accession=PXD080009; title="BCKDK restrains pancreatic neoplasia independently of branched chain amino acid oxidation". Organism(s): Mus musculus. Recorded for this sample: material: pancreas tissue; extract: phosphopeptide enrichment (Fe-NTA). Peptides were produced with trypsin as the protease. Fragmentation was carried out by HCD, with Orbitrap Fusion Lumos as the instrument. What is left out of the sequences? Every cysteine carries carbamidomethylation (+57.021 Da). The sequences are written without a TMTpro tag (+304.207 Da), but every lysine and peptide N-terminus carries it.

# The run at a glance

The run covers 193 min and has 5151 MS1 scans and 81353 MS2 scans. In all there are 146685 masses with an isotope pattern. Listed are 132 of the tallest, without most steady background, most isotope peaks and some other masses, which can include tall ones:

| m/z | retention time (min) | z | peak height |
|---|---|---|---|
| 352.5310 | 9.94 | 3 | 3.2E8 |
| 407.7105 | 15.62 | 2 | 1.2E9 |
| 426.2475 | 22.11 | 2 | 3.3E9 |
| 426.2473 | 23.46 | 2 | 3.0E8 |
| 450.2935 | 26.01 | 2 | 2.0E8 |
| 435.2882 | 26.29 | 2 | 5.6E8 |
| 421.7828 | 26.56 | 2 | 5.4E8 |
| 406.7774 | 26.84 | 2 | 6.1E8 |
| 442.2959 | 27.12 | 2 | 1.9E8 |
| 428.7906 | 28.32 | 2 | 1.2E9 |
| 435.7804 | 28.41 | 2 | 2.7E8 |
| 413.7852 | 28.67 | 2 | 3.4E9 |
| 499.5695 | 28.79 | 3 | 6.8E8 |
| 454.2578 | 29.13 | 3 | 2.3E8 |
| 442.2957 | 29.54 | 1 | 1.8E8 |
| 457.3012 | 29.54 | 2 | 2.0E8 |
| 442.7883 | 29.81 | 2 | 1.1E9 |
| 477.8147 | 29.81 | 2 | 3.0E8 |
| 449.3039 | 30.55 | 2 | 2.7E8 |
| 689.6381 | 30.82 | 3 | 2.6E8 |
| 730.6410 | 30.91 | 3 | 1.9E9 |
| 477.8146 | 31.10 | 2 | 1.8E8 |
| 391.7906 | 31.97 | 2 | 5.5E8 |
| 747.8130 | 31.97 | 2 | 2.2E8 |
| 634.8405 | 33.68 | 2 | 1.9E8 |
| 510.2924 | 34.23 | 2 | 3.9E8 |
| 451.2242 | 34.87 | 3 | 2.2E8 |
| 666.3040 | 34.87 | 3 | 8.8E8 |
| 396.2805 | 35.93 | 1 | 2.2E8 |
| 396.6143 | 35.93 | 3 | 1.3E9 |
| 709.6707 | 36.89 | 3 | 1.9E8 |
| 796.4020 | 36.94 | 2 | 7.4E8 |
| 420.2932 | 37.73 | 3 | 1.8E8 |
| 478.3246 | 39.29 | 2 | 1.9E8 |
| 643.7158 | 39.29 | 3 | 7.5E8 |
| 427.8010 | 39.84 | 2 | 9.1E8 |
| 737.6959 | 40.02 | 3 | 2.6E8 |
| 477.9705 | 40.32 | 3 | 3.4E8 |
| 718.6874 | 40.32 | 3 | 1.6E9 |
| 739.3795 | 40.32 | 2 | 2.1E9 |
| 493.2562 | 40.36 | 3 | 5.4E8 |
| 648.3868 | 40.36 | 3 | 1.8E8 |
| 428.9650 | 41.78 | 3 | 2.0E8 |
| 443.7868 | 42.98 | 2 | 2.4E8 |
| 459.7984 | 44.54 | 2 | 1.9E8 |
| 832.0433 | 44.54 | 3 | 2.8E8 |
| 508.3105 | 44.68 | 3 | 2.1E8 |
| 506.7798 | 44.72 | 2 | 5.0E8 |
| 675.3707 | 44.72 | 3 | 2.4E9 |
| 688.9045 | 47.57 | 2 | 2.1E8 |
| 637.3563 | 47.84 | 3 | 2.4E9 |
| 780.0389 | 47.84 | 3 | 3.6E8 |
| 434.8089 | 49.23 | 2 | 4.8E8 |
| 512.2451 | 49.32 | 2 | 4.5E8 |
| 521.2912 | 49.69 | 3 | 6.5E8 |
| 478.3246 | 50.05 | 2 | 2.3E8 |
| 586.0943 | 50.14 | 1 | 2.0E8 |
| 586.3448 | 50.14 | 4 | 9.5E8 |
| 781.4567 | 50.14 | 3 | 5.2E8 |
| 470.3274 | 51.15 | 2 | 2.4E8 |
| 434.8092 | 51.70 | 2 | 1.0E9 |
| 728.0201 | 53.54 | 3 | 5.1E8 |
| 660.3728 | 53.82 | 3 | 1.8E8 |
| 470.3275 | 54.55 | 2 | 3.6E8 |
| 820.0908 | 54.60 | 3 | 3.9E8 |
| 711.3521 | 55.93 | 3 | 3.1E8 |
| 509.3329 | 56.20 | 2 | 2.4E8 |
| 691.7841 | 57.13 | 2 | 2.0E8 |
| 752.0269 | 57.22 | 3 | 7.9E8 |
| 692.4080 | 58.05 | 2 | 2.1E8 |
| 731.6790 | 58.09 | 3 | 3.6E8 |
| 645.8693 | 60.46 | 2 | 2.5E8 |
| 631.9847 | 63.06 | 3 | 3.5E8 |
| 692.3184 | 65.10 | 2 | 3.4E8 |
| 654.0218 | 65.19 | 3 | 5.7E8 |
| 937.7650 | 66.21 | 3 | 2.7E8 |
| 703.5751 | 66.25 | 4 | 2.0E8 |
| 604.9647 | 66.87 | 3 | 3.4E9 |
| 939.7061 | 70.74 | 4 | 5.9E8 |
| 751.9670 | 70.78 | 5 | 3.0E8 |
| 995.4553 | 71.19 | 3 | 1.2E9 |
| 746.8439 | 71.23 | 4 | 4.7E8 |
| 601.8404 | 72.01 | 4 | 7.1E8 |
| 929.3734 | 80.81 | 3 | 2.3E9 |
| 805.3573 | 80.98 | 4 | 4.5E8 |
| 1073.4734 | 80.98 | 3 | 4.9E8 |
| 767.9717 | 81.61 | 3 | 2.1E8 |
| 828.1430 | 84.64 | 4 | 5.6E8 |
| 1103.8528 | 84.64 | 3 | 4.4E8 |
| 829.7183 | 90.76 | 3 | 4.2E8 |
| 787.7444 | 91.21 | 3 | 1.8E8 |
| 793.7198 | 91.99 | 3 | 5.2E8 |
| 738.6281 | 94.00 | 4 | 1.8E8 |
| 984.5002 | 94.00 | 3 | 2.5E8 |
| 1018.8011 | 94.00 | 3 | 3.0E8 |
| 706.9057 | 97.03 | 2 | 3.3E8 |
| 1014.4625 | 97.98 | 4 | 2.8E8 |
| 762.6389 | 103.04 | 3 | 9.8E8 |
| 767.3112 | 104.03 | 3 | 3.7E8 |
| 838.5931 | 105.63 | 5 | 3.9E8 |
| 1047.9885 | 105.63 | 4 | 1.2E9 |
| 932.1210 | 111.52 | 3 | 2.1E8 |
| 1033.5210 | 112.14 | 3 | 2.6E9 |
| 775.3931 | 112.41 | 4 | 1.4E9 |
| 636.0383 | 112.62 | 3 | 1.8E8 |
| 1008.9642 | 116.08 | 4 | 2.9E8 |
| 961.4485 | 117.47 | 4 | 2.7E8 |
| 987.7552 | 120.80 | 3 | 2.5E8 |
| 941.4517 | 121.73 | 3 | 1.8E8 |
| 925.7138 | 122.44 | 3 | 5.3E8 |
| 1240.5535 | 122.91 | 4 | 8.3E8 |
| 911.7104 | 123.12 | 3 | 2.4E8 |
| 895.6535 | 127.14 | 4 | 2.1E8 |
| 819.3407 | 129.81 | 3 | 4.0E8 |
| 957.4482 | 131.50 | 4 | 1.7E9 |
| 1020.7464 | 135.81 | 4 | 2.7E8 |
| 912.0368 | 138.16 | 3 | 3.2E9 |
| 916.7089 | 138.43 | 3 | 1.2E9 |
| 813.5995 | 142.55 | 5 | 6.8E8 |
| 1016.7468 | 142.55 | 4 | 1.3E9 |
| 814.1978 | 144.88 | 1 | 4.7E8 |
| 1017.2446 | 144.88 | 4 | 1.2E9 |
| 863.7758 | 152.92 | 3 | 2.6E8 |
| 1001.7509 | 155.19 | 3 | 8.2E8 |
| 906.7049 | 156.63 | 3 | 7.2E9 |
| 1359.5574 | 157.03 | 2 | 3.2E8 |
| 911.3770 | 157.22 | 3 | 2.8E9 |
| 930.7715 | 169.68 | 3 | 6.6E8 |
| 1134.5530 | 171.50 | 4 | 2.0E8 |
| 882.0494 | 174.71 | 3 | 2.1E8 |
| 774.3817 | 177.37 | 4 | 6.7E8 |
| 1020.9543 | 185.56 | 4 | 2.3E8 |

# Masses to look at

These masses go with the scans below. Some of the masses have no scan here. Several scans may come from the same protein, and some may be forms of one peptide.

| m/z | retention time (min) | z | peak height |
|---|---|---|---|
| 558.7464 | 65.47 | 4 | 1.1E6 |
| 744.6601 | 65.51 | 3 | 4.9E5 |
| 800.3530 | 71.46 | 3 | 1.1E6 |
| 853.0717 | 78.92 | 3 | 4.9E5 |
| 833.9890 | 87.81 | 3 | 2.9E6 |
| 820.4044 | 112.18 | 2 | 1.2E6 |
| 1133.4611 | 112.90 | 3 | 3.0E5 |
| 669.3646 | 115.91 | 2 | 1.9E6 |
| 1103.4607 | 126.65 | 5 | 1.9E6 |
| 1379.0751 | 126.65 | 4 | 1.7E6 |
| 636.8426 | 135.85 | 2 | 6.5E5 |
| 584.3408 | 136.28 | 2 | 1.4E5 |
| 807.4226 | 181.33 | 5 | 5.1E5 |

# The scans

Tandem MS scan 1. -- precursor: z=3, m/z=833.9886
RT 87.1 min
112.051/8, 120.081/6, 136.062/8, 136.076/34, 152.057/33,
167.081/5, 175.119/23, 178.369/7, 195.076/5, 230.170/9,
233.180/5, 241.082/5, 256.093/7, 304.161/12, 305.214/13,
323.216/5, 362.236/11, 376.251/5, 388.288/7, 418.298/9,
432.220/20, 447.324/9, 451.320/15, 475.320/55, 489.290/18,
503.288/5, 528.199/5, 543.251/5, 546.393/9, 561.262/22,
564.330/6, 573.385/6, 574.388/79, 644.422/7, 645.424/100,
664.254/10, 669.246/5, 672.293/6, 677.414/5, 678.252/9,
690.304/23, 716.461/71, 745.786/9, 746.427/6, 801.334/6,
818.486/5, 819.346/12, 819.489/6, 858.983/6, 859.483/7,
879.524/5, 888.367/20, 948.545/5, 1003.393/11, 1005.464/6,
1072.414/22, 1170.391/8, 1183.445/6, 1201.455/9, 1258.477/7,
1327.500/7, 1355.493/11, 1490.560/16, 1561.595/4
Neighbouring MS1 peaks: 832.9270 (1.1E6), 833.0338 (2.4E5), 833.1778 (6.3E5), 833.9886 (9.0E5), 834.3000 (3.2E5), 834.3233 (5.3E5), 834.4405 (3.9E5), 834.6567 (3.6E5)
Proposed peptides: {"GLVAAYS[Phospho]GES[Phospho]DS[Phospho]EEEQER": "very high"}
Source protein: RNA-binding protein 10 (Rbm10, Q99KG3)
Fragment matches: y1 175.119 | y2 304.161 | y3 432.220 | y4 561.262 | y5 690.304 | y6 819.346 | b1 362.236 | b2 475.320 | b3 574.388 | b4 645.424 | b5 716.461 | b6 879.524 | y4-18 543.251 | y5-18 672.293 | y7-98 888.367 | y8-98 1003.393 | y9-98 1170.391 | b7-98 948.545 | a2 447.324 | a3 546.393 | precursor-98^3 801.334 | imm(Y) 136.076 | tag ion 305.214

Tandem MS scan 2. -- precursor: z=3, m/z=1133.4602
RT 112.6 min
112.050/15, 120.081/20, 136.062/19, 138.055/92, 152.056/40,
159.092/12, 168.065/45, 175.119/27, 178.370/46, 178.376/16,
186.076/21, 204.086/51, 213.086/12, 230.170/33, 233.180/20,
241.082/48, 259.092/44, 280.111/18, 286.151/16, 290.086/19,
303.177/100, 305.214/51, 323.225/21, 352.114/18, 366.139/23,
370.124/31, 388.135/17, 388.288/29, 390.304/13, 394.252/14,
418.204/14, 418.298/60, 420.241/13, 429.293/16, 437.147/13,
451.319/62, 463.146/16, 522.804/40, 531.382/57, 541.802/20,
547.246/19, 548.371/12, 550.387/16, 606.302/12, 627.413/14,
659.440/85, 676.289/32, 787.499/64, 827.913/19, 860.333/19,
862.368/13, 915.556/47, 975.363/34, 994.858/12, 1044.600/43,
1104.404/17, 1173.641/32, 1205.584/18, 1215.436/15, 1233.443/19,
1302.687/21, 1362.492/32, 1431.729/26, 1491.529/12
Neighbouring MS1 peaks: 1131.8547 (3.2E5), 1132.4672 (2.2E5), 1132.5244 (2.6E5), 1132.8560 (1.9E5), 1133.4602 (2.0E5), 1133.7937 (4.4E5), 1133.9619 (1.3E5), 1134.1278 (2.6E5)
Proposed peptides: {"LLQQQEEEEACFEEEEDS[Phospho]DEEDQR": "very high"}
Source protein: Coiled-coil domain-containing protein 97 (Ccdc97, Q9DBT3)
Fragment matches: y1 175.119 | y2 303.177 | y3 418.204 | y4 547.246 | y5 676.289 | b1 418.298 | b2 531.382 | b3 659.440 | b4 787.499 | b5 915.556 | b6 1044.600 | b7 1173.641 | b8 1302.687 | b9 1431.729 | y2-17 286.151 | y7-98 860.333 | y8-98 975.363 | y9-98 1104.404 | y10-98 1233.443 | y11-98 1362.492 | y12-98 1491.529 | a1 390.304 | int(EE-18) 241.082 | int(EE) 259.092 | int(EEE-18) 370.124 | int(EEE) 388.135 | int(CFE) 437.147 | imm(F) 120.081 | tag ion 305.214

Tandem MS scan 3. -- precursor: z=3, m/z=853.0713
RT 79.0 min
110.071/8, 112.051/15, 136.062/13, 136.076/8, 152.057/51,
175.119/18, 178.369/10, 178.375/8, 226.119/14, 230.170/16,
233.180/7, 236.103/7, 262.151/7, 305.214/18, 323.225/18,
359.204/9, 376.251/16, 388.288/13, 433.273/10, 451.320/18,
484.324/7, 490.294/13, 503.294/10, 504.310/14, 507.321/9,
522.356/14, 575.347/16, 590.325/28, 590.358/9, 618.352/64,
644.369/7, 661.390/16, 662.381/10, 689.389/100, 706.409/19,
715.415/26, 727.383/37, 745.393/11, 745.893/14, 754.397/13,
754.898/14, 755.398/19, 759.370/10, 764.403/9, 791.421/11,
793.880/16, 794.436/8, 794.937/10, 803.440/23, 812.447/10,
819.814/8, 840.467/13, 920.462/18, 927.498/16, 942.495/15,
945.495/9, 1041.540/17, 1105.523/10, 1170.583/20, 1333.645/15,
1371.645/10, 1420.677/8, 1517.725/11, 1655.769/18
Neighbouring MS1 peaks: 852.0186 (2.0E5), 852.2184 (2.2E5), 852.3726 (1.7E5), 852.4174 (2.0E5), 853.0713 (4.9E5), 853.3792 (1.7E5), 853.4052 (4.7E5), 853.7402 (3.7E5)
Proposed peptides: {"AGGQAPSS[Phospho]PSYENSLHSLQSR": "high"}
Source protein: a variant or close relative of Transcription factor 12 (Tcf12, Q61286)
Fragment matches: y1 175.119 | y2 262.151 | y4 503.294 | y5 590.325 | y6 727.383 | y7 840.467 | y8 927.498 | y9 1041.540 | y10 1170.583 | y11 1333.645 | y12 1420.677 | y13 1517.725 | y13^2 759.370 | b1 376.251 | b2 433.273 | b3 490.294 | b4 618.352 | b5 689.389 | y14-98^2 793.880 | b8-98 942.495 | a4 590.358 | a5 661.390 | imm(H) 110.071 | imm(Y) 136.076 | tag ion 305.214

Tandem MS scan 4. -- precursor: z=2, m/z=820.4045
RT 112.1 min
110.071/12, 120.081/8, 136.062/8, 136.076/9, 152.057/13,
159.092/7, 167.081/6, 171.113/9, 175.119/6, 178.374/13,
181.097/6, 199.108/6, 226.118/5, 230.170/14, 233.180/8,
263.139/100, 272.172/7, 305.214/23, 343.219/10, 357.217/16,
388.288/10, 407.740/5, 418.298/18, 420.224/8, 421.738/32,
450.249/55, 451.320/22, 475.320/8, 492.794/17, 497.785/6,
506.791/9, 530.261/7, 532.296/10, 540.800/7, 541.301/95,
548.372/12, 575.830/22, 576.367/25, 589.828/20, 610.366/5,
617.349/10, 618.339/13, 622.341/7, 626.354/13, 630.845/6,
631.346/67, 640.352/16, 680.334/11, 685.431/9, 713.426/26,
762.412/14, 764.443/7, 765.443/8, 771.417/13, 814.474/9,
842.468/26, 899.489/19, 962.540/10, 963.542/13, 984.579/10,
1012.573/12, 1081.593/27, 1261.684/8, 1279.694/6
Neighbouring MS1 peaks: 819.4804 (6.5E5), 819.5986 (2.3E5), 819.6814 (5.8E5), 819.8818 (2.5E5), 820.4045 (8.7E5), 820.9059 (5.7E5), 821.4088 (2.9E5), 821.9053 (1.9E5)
Proposed peptides: {"LGTHEGLS[Phospho]PTPF": "very high"}
Source protein: Transcription factor 12 (Tcf12, Q61286)
Fragment matches: y2 263.139 | b1 418.298 | b2 475.320 | b3 576.367 | b4 713.426 | b5 842.468 | b6 899.489 | b6^2 450.249 | b7 1012.573 | b7^2 506.791 | y5-98 530.261 | b7-18^2 497.785 | b8-98 1081.593 | b8-98^2 541.301 | b9-98^2 589.828 | b10-98 1279.694 | b10-98^2 640.352 | b10-18^2 680.334 | a3 548.372 | a4 685.431 | a5 814.474 | a7 984.579 | precursor-98^2 771.417 | int(GL) 171.113 | int(PT-18) 181.097 | int(PT) 199.108 | imm(H) 110.071 | imm(F) 120.081 | tag ion 305.214

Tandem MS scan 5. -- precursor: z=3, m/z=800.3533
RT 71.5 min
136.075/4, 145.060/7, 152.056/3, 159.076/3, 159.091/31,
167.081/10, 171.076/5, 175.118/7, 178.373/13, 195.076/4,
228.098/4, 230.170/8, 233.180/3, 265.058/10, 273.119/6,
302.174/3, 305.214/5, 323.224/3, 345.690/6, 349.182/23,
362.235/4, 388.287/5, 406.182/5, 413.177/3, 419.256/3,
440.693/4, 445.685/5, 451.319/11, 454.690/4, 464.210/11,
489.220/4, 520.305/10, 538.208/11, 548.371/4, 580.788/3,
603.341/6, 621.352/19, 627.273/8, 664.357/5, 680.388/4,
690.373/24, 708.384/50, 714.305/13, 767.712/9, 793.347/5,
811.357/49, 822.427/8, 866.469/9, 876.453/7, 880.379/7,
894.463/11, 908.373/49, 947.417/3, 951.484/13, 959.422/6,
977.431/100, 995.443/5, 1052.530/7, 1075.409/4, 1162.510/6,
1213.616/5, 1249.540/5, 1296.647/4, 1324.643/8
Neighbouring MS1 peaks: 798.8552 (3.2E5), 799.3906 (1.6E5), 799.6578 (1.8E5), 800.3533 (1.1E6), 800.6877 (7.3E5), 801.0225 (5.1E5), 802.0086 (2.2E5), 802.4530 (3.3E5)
Proposed peptides: {"GGTTSWGTSGQPS[Phospho]PSYDSSR": "very high"}
Source protein: Transcription factor 12 (Tcf12, Q61286)
Fragment matches: y1 175.118 | y3 349.182 | y4 464.210 | y5 627.273 | y6 714.305 | y7 811.357 | y7^2 406.182 | y9 1075.409 | y9^2 538.208 | b1 362.235 | b2 419.256 | b3 520.305 | b4 621.352 | b5 708.384 | b6 894.463 | b7 951.484 | b8 1052.530 | b11 1324.643 | y7-18 793.347 | y8-98 880.379 | y8-98^2 440.693 | y9-98 977.431 | y9-98^2 489.220 | y11-98 1162.510 | y12-98 1249.540 | b4-18 603.341 | b5-18 690.373 | b6-18 876.453 | a5 680.388 | a6 866.469 | a11 1296.647 | int(SG) 145.060 | int(GT) 159.076 | int(PS[Phospho]) 265.058 | int(SGQ) 273.119 | imm(Y) 136.075 | imm(W) 159.091 | tag ion 305.214

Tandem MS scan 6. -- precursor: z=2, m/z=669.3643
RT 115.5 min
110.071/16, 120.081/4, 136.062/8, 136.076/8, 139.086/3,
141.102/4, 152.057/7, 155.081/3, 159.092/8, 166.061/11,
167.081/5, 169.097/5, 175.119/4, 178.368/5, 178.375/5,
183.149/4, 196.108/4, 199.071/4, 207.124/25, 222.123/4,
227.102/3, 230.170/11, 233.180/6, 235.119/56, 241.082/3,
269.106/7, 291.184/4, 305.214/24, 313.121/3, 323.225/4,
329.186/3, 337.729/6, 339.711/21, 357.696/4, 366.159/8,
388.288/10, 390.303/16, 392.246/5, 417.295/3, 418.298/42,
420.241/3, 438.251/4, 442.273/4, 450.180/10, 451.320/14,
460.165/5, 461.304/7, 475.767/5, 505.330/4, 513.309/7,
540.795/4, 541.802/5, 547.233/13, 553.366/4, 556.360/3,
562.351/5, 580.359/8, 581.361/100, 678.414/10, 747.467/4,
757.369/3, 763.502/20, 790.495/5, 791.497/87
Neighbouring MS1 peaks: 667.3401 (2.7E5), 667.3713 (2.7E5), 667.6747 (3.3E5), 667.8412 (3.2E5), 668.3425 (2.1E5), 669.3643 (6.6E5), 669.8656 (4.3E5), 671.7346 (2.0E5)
Proposed peptides: {"IYPLPHMY": "very high"}
Source protein: Succinate dehydrogenase [ubiquinone] iron-sulfur subunit, mitochondrial (Sdhb, Q9CQA3)
Fragment matches: y2 313.121 | y3 450.180 | y4 547.233 | y6 757.369 | b1 418.298 | b2 581.361 | b3 678.414 | b4 791.497 | b6^2 513.309 | a1 390.303 | a2 553.366 | a4 763.502 | int(PH-28) 207.124 | int(PH) 235.119 | int(HM) 269.106 | int(PHM) 366.159 | imm(H) 110.071 | imm(Y) 136.076 | tag ion 305.214

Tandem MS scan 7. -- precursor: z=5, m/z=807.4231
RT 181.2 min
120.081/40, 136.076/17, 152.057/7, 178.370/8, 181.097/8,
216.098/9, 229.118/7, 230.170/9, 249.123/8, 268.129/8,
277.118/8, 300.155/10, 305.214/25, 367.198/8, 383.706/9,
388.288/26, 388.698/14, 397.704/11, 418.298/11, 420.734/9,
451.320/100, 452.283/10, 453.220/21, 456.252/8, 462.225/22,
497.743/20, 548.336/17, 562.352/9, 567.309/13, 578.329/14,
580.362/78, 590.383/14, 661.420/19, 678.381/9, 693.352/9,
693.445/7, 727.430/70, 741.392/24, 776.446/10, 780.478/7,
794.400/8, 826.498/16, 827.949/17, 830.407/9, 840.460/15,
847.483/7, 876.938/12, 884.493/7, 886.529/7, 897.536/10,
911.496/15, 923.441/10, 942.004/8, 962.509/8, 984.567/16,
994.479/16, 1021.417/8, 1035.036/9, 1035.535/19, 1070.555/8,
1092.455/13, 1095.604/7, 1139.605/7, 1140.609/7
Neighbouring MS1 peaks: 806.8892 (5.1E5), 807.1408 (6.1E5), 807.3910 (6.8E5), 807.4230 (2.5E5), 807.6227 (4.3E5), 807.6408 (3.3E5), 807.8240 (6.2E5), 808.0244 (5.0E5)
Proposed peptides: unknown

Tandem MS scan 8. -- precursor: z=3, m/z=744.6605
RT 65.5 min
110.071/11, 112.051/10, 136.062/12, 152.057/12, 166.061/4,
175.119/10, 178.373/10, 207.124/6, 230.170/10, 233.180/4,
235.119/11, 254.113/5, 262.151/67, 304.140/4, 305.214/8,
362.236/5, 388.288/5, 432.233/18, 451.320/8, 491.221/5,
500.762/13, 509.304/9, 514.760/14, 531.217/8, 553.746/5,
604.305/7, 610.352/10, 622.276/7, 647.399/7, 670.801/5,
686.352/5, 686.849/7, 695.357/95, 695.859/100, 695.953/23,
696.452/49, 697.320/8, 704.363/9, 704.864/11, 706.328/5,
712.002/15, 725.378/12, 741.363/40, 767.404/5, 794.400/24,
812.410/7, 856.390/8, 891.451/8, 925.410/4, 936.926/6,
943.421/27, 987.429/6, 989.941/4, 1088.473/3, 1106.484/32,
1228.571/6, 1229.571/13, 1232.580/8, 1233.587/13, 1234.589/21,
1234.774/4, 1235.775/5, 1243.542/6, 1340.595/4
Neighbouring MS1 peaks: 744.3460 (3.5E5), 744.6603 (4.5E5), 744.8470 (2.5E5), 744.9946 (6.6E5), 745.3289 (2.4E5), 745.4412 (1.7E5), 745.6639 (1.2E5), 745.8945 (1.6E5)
Proposed peptides: {"GFTDS[Phospho]PHYSDHLNDSR": "very high"}
Source protein: Transcription factor 12 (Tcf12, Q61286)
Fragment matches: y1 175.119 | y2 262.151 | y4 491.221 | y5 604.305 | y6 741.363 | y7 856.390 | y8 943.421 | y9 1106.484 | y9^2 553.746 | y10 1243.542 | y10^2 622.276 | y11 1340.595 | y11^2 670.801 | b1 362.236 | b2 509.304 | b3 610.352 | b4 725.378 | y8-18 925.410 | y9-18 1088.473 | b5-98 794.400 | b6-98 891.451 | b7-98^2 514.760 | b10-98^2 697.320 | b14-98^2 936.926 | precursor-98^3 712.002 | imm(H) 110.071 | tag ion 305.214

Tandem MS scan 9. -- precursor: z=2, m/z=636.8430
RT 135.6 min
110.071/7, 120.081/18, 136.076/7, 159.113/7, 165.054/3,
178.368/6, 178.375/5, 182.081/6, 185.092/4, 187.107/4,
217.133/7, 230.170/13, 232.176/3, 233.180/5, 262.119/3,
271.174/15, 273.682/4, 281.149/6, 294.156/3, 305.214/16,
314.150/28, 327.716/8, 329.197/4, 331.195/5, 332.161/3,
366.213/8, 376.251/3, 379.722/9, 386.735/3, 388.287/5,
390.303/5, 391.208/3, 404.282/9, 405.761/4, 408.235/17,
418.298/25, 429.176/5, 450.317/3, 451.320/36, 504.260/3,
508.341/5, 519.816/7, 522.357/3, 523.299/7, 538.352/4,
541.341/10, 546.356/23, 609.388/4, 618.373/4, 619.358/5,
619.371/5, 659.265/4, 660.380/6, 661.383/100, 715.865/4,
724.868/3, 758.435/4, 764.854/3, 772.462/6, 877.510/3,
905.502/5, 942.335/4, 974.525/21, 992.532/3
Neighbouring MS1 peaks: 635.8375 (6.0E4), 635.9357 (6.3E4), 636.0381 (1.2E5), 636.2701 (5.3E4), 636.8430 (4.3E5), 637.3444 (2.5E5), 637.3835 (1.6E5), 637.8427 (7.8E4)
Proposed peptides: {"LQDPFSVY": "very high"}
Source protein: Succinate dehydrogenase [ubiquinone] iron-sulfur subunit, mitochondrial (Sdhb, Q9CQA3)
Fragment matches: y1 182.081 | y2 281.149 | b1 418.298 | b2 546.356 | b3 661.383 | b4 758.435 | b5 905.502 | b6 992.532 | b6-18 974.525 | a1 390.303 | a5 877.510 | int(PFS-18) 314.150 | int(PFS) 332.161 | imm(F) 120.081 | imm(Y) 136.076 | tag ion 305.214

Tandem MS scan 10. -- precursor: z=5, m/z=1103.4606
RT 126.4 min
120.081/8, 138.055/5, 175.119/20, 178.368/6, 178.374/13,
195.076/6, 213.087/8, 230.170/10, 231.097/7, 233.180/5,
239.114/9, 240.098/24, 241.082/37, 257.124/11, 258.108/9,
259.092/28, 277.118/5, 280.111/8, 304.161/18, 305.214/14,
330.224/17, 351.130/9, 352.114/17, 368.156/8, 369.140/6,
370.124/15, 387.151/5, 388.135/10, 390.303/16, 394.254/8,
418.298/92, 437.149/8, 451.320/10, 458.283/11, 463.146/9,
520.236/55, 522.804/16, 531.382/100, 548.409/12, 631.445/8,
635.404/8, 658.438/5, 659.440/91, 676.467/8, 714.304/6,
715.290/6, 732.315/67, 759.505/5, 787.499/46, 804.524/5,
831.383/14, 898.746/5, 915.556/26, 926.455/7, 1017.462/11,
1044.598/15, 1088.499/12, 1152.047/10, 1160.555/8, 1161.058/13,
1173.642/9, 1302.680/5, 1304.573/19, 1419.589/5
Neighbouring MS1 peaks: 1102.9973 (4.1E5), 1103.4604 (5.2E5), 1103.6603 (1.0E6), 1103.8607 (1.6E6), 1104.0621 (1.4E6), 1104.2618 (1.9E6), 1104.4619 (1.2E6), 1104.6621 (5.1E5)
Against scan 2, this peptide measures about 2114.91 Da heavier. The peaks in common include that scan's b2, b3, b4, b5, b6, b7, b8 and y1.
Proposed peptides: {"LLQQQEEEEACFEEEEDS[Phospho]DEEDQRS[Phospho]DKDSEAWVPDSEER": "very high"}
Source protein: Coiled-coil domain-containing protein 97 (Ccdc97, Q9DBT3)
Fragment matches: y1 175.119 | y2 304.161 | y4 520.236 | y6 732.315 | y7 831.383 | y8 1017.462 | y9 1088.499 | y11 1304.573 | y12 1419.589 | y13^2 926.455 | b1 418.298 | b2 531.382 | b3 659.440 | b4 787.499 | b5 915.556 | b6 1044.598 | b7 1173.642 | b8 1302.680 | y6-18 714.304 | y6-17 715.290 | y17-98^2 1160.555 | a1 390.303 | a3 631.445 | a4 759.505 | int(PD) 213.087 | int(EE-28) 231.097 | int(QE-18) 240.098 | int(EE-18) 241.082 | int(QQ) 257.124 | int(QE) 258.108 | int(EE) 259.092 | int(FE) 277.118 | int(QEE-18) 369.140 | int(EEE-18) 370.124 | int(QEE) 387.151 | int(EEE) 388.135 | int(CFE) 437.149 | imm(F) 120.081 | tag ion 305.214 | y17-98^2+i 1161.058

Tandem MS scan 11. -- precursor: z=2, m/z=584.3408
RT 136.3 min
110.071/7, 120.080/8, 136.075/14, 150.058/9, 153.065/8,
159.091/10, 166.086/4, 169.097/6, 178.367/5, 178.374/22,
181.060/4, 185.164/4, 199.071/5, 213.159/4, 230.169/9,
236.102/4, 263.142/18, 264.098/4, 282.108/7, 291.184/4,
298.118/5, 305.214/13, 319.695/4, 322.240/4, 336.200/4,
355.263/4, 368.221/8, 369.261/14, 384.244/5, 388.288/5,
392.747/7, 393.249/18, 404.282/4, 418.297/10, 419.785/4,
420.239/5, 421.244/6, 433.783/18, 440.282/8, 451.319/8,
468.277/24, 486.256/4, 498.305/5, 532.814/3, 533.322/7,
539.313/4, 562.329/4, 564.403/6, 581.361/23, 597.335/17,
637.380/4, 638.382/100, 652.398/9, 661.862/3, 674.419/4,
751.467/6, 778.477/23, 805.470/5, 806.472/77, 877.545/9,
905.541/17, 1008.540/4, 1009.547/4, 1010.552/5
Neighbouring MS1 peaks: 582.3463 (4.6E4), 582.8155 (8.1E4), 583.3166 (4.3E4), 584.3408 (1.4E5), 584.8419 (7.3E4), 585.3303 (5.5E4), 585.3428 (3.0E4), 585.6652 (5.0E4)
Proposed peptides: {"YLGPAVLM": "very high"}
Source protein: Succinate dehydrogenase [ubiquinone] iron-sulfur subunit, mitochondrial (Sdhb, Q9CQA3)
Fragment matches: y1 150.058 | y2 263.142 | b1 468.277 | b2 581.361 | b3 638.382 | b5 806.472 | b6 905.541 | a1 440.282 | a5 778.477 | a6 877.545 | int(PA) 169.097 | int(VL-28) 185.164 | int(VL) 213.159 | imm(Y) 136.075 | tag ion 305.214

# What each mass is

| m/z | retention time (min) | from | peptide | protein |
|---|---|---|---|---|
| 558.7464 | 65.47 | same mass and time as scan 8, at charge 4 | GFTDS[Phospho]PHYSDHLNDSR | Tcf12 |
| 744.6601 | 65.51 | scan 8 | GFTDS[Phospho]PHYSDHLNDSR | Tcf12 |
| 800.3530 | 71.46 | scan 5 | GGTTSWGTSGQPS[Phospho]PSYDSSR | Tcf12 |
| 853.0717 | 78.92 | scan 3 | AGGQAPSS[Phospho]PSYENSLHSLQSR | a variant or close relative of Tcf12 |
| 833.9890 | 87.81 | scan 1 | GLVAAYS[Phospho]GES[Phospho]DS[Phospho]EEEQER | Rbm10 |
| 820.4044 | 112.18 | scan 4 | LGTHEGLS[Phospho]PTPF | Tcf12 |
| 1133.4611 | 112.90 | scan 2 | LLQQQEEEEACFEEEEDS[Phospho]DEEDQR | Ccdc97 |
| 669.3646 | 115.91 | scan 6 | IYPLPHMY | Sdhb |
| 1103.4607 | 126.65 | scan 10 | LLQQQEEEEACFEEEEDS[Phospho]DEEDQRS[Phospho]DKDSEAWVPDSEER | Ccdc97 |
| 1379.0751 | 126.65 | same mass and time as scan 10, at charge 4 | LLQQQEEEEACFEEEEDS[Phospho]DEEDQRS[Phospho]DKDSEAWVPDSEER | Ccdc97 |
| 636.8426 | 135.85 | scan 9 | LQDPFSVY | Sdhb |
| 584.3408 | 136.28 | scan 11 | YLGPAVLM | Sdhb |
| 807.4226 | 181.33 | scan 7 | no label | - |

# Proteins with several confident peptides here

- Scans 2 and 10: 2 peptides of Coiled-coil domain-containing protein 97 (Ccdc97, Q9DBT3). These scans cover residues 237-275 of its 340 residues.
- Scans 3, 4, 5 and 8: 4 peptides of Transcription factor 12 (Tcf12, Q61286) or of its close relatives.
- Scans 6, 9 and 11: 3 peptides of Succinate dehydrogenase [ubiquinone] iron-sulfur subunit, mitochondrial (Sdhb, Q9CQA3). These scans cover residues 129-136, 208-215 and 236-243 of its 282 residues.